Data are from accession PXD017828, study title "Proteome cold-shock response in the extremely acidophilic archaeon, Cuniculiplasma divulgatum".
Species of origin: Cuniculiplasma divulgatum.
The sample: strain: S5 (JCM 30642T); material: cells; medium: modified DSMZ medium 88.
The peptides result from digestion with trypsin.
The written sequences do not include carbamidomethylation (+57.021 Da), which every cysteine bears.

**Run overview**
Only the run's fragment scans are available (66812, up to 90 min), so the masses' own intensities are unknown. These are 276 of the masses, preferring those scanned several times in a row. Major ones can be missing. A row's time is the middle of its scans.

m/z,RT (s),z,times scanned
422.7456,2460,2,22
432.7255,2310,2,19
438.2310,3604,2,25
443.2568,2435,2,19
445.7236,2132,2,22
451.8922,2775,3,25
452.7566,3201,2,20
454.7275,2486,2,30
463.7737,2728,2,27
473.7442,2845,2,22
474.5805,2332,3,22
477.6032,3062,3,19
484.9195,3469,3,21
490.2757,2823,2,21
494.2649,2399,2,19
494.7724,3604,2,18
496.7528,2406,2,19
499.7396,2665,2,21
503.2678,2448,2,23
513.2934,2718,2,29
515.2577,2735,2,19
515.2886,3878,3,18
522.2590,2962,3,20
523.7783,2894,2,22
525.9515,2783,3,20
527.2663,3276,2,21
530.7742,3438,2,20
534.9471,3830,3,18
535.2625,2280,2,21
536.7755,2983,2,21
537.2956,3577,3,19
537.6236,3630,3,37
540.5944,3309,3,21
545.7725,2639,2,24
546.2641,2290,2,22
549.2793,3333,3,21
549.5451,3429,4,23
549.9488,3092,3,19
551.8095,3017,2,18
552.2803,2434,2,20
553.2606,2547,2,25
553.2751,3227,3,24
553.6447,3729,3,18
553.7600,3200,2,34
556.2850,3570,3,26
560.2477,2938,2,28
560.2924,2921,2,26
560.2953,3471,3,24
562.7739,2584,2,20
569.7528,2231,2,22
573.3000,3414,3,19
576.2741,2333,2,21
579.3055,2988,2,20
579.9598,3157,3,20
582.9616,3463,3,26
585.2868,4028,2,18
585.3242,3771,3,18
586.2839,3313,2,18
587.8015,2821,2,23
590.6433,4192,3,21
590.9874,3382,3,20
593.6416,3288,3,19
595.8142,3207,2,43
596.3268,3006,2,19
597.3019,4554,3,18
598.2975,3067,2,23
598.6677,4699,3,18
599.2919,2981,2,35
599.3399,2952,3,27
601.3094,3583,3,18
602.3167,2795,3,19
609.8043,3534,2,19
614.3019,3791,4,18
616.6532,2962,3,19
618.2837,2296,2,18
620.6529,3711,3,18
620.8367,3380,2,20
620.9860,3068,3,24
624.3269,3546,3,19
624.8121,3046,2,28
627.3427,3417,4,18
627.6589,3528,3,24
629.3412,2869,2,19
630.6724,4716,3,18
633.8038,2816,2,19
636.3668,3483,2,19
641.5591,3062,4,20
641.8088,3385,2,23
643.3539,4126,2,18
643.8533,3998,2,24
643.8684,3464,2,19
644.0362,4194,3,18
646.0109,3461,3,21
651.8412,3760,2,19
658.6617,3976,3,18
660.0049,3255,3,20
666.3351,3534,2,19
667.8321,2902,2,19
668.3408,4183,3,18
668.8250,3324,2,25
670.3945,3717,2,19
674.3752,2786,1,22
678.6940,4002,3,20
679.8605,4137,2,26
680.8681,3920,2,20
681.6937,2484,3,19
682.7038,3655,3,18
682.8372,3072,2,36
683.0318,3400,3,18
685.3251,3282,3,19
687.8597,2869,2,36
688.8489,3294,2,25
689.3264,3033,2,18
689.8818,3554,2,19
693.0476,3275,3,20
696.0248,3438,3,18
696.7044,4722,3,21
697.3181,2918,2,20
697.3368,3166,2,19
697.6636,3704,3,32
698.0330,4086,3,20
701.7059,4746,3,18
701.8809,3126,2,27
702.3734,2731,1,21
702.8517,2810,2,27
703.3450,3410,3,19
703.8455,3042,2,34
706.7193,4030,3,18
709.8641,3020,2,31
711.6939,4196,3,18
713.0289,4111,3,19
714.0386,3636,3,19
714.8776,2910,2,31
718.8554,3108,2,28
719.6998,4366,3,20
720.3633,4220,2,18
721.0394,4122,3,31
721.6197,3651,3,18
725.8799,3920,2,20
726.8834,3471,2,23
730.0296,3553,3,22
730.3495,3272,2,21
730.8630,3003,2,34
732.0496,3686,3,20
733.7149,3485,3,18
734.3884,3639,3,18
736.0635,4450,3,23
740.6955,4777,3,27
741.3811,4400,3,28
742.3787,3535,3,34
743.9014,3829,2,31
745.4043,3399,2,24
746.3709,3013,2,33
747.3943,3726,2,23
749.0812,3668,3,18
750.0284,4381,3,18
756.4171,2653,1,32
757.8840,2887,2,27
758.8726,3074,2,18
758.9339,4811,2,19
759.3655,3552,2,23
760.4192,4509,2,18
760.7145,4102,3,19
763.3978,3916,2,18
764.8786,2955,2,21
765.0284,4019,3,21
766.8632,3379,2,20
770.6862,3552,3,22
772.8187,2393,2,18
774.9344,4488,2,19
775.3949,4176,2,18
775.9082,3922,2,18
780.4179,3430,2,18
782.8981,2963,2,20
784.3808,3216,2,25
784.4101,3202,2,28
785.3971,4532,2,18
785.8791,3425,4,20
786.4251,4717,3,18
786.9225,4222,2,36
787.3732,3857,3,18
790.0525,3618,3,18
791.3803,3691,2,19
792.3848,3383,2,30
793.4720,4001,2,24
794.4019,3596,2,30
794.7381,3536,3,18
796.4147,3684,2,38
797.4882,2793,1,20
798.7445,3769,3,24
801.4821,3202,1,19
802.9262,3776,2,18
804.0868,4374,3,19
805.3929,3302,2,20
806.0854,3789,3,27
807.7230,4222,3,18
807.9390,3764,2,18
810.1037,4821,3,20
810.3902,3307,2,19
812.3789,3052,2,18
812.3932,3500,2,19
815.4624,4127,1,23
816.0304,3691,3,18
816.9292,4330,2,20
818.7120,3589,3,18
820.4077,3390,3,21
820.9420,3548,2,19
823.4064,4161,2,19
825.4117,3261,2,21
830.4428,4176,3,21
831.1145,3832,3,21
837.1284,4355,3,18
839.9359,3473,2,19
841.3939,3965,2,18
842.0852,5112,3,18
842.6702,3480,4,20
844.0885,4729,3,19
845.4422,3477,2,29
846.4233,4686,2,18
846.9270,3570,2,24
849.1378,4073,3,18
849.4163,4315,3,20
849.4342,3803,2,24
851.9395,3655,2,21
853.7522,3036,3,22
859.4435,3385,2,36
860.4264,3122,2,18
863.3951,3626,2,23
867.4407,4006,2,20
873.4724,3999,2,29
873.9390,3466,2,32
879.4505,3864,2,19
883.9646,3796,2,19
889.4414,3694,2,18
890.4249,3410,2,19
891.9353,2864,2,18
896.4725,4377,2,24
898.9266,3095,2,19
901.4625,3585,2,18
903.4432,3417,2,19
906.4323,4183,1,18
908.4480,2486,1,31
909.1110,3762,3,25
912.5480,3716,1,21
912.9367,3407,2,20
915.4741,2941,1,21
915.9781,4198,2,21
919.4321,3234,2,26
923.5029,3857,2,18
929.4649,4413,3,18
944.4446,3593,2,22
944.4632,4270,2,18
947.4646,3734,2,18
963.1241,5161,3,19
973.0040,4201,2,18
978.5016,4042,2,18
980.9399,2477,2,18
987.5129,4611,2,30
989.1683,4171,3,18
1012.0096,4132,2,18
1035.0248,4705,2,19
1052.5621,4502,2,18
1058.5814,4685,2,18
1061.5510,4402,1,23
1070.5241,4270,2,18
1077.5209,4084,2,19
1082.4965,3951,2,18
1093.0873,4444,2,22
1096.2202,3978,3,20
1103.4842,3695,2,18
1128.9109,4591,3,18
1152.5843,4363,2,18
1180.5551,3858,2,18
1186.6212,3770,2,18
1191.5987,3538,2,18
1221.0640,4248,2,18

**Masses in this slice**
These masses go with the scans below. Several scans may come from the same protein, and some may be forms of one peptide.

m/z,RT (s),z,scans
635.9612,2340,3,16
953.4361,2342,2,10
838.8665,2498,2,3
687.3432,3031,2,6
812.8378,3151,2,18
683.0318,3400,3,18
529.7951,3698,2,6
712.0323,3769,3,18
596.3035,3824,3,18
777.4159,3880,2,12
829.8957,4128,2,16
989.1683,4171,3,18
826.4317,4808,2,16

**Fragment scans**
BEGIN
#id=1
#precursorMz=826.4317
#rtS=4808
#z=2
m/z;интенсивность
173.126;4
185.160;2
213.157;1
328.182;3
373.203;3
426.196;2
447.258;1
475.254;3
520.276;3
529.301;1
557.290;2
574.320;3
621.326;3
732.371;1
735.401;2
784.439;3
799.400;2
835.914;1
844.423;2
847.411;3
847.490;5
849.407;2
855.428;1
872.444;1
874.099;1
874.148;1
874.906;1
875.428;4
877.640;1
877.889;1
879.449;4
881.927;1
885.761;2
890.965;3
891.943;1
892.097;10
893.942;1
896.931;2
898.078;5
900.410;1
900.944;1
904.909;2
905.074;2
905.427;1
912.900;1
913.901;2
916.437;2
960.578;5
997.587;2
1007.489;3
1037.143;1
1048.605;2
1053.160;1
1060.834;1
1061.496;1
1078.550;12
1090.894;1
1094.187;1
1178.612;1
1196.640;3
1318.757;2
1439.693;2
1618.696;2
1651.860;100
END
Proposed peptides:
* VIDFVAQFEDELVK [0.90]
Annotated peaks: y9 1078.550, y7 879.449, b5 574.320, b3 328.182, b4 475.254, y8 1007.489, y12 1439.693, a2 185.160, y6 732.371, y9-NH3 1061.496, a4 447.258, b2 213.157

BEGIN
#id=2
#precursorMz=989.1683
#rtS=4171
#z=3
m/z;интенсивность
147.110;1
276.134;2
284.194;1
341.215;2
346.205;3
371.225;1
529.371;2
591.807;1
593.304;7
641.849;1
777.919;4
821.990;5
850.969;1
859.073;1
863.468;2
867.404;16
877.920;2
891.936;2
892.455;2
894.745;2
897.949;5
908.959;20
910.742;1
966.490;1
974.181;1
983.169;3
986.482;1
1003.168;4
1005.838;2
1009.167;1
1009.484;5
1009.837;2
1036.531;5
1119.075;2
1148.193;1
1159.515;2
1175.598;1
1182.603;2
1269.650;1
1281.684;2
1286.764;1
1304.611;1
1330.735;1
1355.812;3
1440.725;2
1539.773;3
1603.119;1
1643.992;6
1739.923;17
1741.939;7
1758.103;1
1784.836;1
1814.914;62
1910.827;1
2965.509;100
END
Proposed peptides:
* IVQTSSNPQNLVLDCFLGSGTTTSVAQK [0.90]
Annotated peaks: y11 1036.531, parent-H2O+++ 983.169, y3 346.205, y17++ 892.455, b11 1182.603, b3 341.215, b12 1281.684, y1 147.110, y25-NH3++ 1304.611, y22++ 1175.598

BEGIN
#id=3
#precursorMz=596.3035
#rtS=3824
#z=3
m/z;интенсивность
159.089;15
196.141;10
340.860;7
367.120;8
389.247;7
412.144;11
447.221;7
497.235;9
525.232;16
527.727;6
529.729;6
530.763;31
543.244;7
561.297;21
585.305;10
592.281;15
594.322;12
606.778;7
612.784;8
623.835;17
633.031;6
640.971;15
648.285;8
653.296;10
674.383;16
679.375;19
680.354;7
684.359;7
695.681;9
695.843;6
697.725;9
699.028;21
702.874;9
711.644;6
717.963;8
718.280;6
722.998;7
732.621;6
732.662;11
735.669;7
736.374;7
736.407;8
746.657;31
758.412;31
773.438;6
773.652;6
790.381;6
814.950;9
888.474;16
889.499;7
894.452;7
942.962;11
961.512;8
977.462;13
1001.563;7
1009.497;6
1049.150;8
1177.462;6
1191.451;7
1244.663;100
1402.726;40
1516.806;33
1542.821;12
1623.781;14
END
Proposed peptides:
* EDANIGWLDVIGDNKK [0.99]
Annotated peaks: y11 1244.663, y5 561.297, y12++ 679.375, y6 674.383, y8 888.474, b5-H2O 525.232, b15-NH3 1623.781, y14 1542.821, y10++ 594.322, b4-H2O 412.144, y13++ 736.407, y9 1001.563, y3 389.247, b5 543.244, y7 773.438

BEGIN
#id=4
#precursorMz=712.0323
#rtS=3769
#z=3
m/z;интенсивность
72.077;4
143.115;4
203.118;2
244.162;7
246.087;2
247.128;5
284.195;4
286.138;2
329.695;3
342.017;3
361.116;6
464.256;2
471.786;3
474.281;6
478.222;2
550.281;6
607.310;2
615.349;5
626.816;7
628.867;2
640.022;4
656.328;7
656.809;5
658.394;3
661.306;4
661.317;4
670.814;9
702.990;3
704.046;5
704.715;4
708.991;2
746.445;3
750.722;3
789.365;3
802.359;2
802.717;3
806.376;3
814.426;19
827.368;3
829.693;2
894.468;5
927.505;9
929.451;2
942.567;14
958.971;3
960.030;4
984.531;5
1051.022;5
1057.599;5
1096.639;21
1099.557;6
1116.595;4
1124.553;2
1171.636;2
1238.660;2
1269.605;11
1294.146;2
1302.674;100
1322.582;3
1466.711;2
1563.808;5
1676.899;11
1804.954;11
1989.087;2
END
Proposed peptides: unknown

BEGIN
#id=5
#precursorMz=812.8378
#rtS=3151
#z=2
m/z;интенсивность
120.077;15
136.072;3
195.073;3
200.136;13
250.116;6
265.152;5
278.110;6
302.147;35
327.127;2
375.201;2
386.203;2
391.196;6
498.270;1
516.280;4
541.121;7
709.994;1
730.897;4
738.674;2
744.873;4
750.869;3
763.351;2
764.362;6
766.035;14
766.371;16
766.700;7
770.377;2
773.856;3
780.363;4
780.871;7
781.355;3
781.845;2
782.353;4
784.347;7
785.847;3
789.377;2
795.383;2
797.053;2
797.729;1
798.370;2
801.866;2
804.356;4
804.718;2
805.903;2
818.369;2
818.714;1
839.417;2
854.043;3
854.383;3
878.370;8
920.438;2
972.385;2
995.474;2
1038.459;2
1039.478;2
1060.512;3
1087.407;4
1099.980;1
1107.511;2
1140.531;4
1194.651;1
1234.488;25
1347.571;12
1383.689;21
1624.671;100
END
Proposed peptides:
* NYIFDDESDYSEK [0.90]
Annotated peaks: parent 1624.671, y10 1234.488, y11 1347.571, b2 278.110, a2 250.116, b3 391.196, y9 1087.407, y8 972.385

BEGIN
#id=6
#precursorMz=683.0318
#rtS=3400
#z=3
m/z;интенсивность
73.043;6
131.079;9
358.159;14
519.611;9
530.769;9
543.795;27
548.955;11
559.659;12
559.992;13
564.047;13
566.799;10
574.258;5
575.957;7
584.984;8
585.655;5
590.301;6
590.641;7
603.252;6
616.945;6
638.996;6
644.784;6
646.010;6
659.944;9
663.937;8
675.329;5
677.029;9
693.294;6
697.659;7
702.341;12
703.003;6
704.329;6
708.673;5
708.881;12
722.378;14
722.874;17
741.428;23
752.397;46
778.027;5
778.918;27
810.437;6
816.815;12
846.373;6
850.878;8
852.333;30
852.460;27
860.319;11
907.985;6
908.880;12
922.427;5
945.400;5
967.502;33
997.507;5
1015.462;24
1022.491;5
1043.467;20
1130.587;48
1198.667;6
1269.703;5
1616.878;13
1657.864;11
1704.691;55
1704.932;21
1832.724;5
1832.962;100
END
Proposed peptides:
* ITESLSFASNQKPENLLR [0.99]
Annotated peaks: y16 1832.962, y13++ 752.397, y17++ 967.502, y15++ 852.460, y6 741.428, y14 1616.878, y12++ 708.881, parent-H2O+++ 677.029, y10 1198.667, y16-H2O++ 907.985, y11 1269.703

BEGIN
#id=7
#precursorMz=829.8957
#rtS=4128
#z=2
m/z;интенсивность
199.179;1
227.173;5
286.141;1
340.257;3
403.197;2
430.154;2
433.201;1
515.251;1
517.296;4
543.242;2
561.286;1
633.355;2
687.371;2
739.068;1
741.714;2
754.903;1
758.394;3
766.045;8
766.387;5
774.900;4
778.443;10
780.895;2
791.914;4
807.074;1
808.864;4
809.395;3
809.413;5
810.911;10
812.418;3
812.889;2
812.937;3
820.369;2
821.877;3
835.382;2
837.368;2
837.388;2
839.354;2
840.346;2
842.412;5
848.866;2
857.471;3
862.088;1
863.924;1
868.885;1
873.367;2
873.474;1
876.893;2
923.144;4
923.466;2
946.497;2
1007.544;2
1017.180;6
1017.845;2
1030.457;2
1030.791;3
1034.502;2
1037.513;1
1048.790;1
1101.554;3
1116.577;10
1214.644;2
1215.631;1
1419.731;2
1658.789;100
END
Proposed peptides:
* EDANIGWLDVIGDNK [0.90]
Annotated peaks: y10 1116.577, b5 543.242, b4 430.154, a5 515.251, y8 873.474, y4 433.201

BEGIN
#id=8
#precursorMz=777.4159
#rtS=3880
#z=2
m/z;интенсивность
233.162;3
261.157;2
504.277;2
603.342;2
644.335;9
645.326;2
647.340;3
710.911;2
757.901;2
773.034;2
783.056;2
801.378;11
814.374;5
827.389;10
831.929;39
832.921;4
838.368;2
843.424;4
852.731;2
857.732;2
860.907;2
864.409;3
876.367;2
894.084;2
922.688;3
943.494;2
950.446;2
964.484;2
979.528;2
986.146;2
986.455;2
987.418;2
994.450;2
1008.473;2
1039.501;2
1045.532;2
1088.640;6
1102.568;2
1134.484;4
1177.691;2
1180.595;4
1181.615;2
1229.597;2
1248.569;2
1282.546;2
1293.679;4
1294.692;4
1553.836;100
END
Proposed peptides:
* FILNSNYVVTLDR [0.90]
Annotated peaks: parent 1553.836, y11 isotope 1294.692, y11 1293.679, y10 1180.595, a2 233.162, y11++ 647.340, b2 261.157, y4 504.277, y5 603.342, y8 979.528

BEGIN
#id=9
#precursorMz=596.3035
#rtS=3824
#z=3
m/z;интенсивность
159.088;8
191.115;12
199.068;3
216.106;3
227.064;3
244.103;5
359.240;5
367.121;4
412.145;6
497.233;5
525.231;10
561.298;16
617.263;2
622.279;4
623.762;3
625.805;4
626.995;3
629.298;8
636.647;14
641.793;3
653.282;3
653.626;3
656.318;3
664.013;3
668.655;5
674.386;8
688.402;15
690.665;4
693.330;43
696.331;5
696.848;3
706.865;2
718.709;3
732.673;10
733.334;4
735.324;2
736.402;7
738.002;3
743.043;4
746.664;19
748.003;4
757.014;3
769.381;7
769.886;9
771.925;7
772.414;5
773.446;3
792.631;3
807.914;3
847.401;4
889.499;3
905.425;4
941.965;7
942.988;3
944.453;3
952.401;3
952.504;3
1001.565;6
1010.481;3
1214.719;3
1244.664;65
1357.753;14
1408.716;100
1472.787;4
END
Same precursor as scan 3 and at about the same time. Shared peaks include scan 3's y5, y6, y7, y9, y11 and y13++.
Proposed peptides:
* EDANIGWLDVIGDNKK [0.99]
Annotated peaks: y11 1244.664, y5 561.298, y12 1357.753, b5-H2O 525.231, y6 674.386, y14++ 771.925, y13++ 736.402, b4-H2O 412.145, y9 1001.565, y7 773.446, b2-H2O 227.064

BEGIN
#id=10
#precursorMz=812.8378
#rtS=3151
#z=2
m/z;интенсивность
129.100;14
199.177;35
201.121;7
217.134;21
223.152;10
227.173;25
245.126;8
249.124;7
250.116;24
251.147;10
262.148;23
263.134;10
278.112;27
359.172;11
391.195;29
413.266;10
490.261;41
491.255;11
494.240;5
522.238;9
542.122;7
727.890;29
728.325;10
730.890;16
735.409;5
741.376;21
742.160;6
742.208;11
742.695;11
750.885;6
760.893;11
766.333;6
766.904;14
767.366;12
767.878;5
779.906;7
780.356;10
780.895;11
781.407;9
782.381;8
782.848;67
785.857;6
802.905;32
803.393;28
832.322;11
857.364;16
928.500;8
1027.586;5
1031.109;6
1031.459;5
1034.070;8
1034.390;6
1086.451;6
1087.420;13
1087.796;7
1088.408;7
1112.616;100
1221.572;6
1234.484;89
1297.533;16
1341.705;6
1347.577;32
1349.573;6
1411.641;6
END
The same precursor as scan 5 and at about the same time. The peaks in common include that scan's b2, b3, y9, y10 and y11.
Proposed peptides:
* NYIFDDESDYSEK [0.90]
Annotated peaks: y10 1234.484, y11 1347.577, b3 391.195, b2 278.112, a2 250.116, y7 857.364, y9 1087.420, y6 728.325

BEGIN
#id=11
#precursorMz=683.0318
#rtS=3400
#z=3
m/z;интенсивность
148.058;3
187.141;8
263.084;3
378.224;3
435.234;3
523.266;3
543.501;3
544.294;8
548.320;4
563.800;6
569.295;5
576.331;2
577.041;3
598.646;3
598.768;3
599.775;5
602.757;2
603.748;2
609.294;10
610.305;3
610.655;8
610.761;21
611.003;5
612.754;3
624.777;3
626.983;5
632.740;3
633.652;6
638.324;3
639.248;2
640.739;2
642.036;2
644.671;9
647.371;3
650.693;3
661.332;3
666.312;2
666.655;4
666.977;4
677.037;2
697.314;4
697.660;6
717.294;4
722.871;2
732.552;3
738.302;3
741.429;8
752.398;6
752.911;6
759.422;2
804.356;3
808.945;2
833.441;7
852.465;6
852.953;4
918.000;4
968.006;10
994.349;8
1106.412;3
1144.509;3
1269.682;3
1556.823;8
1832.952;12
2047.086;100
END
The same precursor as scan 6 and at about the same time. The peaks in common include scan 6's y6, y11, y13++, y15++ and y16.
Proposed peptides:
* ITESLSFASNQKPENLLR [0.90]
Annotated peaks: parent 2047.086, y16 1832.952, a2 187.141, b5 544.294, y6 741.429, y15++ 852.465, y13++ 752.398, y11 1269.682, y14++ 808.945, parent-H2O+++ 677.037

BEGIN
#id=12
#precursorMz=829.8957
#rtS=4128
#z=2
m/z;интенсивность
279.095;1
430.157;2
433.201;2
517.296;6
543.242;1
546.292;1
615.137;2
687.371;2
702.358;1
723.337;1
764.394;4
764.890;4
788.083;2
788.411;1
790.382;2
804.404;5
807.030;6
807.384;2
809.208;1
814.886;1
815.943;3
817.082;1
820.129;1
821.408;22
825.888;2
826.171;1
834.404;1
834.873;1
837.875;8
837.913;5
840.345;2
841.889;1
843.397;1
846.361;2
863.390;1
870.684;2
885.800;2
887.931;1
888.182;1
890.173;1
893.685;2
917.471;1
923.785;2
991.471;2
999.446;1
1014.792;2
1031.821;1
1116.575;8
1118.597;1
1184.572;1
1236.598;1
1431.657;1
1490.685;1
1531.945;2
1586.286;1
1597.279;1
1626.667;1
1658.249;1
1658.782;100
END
The same precursor as scan 7 and at about the same time. Shared peaks include scan 7's b4, b5, y4 and y10.
Proposed peptides:
* EDANIGWLDVIGDNK [0.90]
Annotated peaks: y10 1116.575, y4 433.201, b4 430.157, b5 543.242, y5 546.292

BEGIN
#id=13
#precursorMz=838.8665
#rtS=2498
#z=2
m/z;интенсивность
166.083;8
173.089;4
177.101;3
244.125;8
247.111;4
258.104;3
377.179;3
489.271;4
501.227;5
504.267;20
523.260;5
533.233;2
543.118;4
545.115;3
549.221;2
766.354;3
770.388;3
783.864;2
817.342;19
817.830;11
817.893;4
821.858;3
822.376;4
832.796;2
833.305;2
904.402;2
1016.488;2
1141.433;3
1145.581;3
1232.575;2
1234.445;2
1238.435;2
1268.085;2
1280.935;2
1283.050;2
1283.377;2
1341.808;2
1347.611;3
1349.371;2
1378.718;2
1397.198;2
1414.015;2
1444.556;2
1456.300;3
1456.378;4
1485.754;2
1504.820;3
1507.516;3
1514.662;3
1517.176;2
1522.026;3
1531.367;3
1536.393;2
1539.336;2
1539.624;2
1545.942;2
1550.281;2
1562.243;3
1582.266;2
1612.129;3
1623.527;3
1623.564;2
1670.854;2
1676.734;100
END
Proposed peptides:
* AEEDSENNEELIER [0.60]
Annotated peaks: parent 1676.734, a2 173.089, y11 1347.611, y10 1232.575, y8 1016.488

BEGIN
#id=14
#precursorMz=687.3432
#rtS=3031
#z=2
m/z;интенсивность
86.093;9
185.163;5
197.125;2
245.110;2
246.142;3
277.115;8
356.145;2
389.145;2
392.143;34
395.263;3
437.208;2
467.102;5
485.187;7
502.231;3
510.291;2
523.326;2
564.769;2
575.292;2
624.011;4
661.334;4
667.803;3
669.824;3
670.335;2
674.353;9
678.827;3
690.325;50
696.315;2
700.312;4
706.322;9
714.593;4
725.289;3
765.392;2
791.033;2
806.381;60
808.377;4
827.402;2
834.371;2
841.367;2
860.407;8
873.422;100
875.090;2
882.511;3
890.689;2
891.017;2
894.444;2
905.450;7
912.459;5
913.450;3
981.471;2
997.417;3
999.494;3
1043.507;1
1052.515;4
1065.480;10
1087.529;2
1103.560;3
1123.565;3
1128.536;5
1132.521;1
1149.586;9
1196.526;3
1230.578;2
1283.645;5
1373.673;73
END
Proposed peptides:
* EIISHANFSEQV [0.45]
Annotated peaks: parent 1373.673, b8 912.459, b10 1128.536, parent-NH3++ 678.827, b9 999.494, y2 246.142, b8-H2O 894.444, b9-H2O 981.471, b10++ 564.769, b7 765.392

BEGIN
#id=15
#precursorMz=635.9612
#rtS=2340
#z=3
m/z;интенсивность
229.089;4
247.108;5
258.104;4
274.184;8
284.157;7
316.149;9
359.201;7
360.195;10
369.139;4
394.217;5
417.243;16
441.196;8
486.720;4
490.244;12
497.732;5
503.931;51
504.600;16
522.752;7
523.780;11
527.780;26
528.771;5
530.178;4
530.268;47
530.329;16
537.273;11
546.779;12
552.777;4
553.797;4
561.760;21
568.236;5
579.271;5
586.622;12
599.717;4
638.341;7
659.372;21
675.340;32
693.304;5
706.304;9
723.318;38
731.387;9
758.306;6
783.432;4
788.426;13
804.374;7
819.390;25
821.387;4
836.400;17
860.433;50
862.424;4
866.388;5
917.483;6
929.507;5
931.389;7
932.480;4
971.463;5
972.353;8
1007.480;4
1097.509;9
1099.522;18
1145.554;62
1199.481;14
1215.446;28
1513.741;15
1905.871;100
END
Proposed peptides:
* TKAEEDSENNEELIER [0.90]
Annotated peaks: parent 1905.871, y9 1145.554, y5 659.372, y3 417.243, y4 530.329, y6 788.426, b3-NH3 284.157, b15++ 866.388

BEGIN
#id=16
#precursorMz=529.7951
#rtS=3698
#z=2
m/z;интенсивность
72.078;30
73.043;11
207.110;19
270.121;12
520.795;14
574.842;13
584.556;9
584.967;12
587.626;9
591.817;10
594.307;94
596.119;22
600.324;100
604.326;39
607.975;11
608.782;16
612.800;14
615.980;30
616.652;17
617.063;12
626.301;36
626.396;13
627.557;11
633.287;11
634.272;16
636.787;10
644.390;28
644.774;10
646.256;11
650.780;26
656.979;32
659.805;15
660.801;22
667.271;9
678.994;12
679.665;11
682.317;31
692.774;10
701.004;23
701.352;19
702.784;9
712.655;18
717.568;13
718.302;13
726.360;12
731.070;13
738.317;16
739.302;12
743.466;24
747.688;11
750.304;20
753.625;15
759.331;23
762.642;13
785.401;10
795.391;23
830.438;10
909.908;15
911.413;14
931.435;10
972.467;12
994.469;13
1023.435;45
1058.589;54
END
Proposed peptides:
* EWVDLGIVK [0.90]
Annotated peaks: parent 1058.589, b6-H2O 682.317, y6 644.390, y7 743.466, b7-H2O 795.391, parent-H2O++ 520.795, y6-H2O 626.396

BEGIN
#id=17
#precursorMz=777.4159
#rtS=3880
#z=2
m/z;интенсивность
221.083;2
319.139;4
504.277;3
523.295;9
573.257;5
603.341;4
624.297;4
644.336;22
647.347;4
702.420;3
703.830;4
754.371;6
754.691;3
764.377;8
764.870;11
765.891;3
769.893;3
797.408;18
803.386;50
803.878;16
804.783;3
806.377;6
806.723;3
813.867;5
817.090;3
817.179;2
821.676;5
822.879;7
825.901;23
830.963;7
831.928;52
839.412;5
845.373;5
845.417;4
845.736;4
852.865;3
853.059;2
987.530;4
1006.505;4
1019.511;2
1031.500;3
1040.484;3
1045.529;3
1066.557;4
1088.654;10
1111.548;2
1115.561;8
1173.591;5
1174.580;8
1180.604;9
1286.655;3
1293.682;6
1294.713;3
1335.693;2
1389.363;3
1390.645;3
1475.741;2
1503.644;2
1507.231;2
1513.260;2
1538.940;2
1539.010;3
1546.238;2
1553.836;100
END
The same precursor as scan 8 and at about the same time. Shared peaks include scan 8's y4, y5, y10, y11 and y11++.
Proposed peptides:
* FILNSNYVVTLDR [0.90]
Annotated peaks: parent 1553.836, y10 1180.604, y11 1293.682, y5 603.341, y9 1066.557, y11++ 647.347, y6 702.420, y4 504.277

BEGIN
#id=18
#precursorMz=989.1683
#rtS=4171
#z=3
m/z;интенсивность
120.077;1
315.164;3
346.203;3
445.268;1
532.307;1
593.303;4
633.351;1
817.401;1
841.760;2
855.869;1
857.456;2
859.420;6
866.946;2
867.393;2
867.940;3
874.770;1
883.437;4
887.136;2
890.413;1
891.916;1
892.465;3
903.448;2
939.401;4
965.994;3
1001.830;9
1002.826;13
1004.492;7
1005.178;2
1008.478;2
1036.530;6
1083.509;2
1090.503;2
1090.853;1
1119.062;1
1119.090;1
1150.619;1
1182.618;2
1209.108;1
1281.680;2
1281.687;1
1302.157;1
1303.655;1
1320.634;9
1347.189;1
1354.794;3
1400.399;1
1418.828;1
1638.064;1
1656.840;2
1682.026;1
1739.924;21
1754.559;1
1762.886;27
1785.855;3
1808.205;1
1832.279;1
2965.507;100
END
The same precursor as scan 2 and at about the same time. The peaks in common include scan 2's b11, b12, y3 and y11.
Proposed peptides:
* IVQTSSNPQNLVLDCFLGSGTTTSVAQK [0.90]
Annotated peaks: y11 1036.530, y17-H2O++ 883.437, y3 346.203, y9 892.465, b12 1281.680, b11 1182.618, y5 532.307, imm(F) 120.077, y4 445.268, y6 633.351

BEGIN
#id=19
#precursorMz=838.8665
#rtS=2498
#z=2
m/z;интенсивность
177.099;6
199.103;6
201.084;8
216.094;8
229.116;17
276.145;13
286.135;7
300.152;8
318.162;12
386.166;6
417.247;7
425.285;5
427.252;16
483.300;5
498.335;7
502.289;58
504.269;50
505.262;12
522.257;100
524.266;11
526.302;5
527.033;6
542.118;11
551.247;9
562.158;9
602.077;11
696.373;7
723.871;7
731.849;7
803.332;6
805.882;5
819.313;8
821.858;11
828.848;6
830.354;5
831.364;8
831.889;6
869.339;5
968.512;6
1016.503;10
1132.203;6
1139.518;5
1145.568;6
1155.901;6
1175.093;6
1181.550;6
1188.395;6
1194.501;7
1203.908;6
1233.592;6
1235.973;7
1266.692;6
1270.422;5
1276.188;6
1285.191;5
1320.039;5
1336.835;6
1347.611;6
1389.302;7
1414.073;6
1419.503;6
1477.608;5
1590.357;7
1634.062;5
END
Proposed peptides:
* AEEDSENNEELIER [0.90]
Annotated peaks: y8 1016.503, b2 201.084, y3 417.247, y11 1347.611, y13++ 803.332, parent-NH3++ 830.354

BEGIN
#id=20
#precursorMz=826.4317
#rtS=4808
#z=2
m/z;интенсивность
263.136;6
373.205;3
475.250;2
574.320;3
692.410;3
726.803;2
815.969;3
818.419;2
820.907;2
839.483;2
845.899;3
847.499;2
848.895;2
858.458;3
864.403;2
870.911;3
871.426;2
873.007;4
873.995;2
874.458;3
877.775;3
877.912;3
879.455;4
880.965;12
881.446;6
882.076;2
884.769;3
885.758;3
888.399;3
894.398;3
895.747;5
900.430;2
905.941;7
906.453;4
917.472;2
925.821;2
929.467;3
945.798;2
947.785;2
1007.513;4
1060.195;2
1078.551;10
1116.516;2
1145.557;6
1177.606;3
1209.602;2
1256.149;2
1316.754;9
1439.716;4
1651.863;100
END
Same precursor as scan 1 and at about the same time. Recurring here: that scan's b4, b5, y7, y9 and y12.
Proposed peptides:
* VIDFVAQFEDELVK [0.90]
Annotated peaks: parent 1651.863, y9 1078.551, y8 1007.513, y12 1439.716, y7 879.455, y10 1177.606, b5 574.320, b4 475.250

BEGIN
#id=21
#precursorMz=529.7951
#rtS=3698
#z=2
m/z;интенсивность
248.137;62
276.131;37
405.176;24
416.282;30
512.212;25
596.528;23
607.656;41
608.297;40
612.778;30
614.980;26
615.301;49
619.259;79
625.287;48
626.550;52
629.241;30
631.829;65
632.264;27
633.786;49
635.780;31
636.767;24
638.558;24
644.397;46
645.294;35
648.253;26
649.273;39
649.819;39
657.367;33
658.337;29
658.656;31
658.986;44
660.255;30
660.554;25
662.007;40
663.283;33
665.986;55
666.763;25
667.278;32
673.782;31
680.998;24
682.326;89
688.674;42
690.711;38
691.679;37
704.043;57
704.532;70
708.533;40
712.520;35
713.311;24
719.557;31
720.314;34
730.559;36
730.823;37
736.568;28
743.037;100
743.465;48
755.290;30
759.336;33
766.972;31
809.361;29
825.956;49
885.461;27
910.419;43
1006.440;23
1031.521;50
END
Proposed peptides:
* EWVDLGIVK [0.90]
Annotated peaks: b6-H2O 682.326, y7 743.465, b5-H2O 625.287, y6 644.397, y4 416.282, b4-H2O 512.212

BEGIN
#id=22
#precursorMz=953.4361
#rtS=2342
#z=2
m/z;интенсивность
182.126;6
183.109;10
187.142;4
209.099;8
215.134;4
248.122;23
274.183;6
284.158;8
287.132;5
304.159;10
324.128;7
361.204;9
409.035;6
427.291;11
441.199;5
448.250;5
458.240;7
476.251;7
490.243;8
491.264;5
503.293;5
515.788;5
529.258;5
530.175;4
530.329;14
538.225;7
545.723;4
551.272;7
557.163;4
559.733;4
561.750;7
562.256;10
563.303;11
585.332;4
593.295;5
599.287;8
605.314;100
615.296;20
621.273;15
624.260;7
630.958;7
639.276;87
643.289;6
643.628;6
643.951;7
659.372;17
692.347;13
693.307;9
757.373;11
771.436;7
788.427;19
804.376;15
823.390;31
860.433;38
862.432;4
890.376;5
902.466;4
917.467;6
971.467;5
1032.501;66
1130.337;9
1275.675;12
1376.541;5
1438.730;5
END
Same neutral mass as scan 15, at another charge and at about the same time. The peaks in common include that scan's y4, y5 and y6.
Proposed peptides:
* TKAEEDSENNEELIER [0.90]
Annotated peaks: y6 788.427, y5 659.372, y4 530.329, y2 304.159, b3-NH3 284.158, b11++ 624.260, b8 890.376, b12 1376.541, y2-NH3 287.132, y7 902.466, b10++ 559.733

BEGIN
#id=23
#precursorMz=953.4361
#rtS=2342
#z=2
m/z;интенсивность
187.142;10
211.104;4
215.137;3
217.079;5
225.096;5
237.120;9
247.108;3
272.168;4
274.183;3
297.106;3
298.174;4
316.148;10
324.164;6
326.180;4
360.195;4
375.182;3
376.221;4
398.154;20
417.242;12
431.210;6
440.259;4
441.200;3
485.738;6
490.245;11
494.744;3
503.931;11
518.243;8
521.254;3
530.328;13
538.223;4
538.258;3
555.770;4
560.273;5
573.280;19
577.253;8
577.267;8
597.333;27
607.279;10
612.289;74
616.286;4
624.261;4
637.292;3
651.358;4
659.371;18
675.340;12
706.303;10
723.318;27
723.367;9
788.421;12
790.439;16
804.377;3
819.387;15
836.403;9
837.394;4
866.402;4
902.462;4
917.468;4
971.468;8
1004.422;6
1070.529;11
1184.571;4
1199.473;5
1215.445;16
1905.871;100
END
Same precursor as scan 22 and at about the same time. The peaks in common include that scan's b11++, y4, y5, y6 and y7.
Proposed peptides:
* TKAEEDSENNEELIER [0.90]
Annotated peaks: parent 1905.871, y9++ 573.280, y5 659.371, y4 530.328, y3 417.242, y6 788.421, b9 1004.422, y7 902.462, b11++ 624.261

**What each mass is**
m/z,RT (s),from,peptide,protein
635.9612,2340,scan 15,TKAEEDSENNEELIER,Type III restriction-modification system subunit M (A0A1N5WEL5)
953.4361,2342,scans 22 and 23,TKAEEDSENNEELIER,Type III restriction-modification system subunit M (A0A1N5WEL5)
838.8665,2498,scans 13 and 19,AEEDSENNEELIER,Type III restriction-modification system subunit M (A0A1N5WEL5)
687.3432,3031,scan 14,EIISHANFSEQV (only a guess),"Type III restriction-modification system subunit M (A0A1N5WEL5), if the peptide is right"
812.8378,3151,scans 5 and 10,NYIFDDESDYSEK,Type III restriction-modification system subunit M (A0A1N5WEL5)
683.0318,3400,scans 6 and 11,ITESLSFASNQKPENLLR,Type III restriction-modification system subunit M (A0A1N5WEL5)
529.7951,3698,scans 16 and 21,EWVDLGIVK,Type III restriction-modification system subunit M (A0A1N5WEL5)
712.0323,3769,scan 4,unknown,-
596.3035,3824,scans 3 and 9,EDANIGWLDVIGDNKK,Type III restriction-modification system subunit M (A0A1N5WEL5)
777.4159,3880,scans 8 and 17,FILNSNYVVTLDR,Type III restriction-modification system subunit M (A0A1N5WEL5)
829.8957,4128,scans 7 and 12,EDANIGWLDVIGDNK,Type III restriction-modification system subunit M (A0A1N5WEL5)
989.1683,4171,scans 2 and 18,IVQTSSNPQNLVLDCFLGSGTTTSVAQK,Type III restriction-modification system subunit M (A0A1N5WEL5)
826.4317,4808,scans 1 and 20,VIDFVAQFEDELVK,Type III restriction-modification system subunit M (A0A1N5WEL5)

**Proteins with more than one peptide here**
- Scans 1, 2, 3, 5, 6, 7, 8, 9, 10, 11, 12, 15, 16, 17, 18, 19, 20, 21, 22 and 23: 10 peptides of Type III restriction-modification system subunit M (CSP5_1792, A0A1N5WEL5). These scans cover residues 236-248, 263-276, 283-295, 321-329, 525-540, 581-598, 600-627 and 654-669 of its 846 residues. Scans 13 and 14 may belong here too.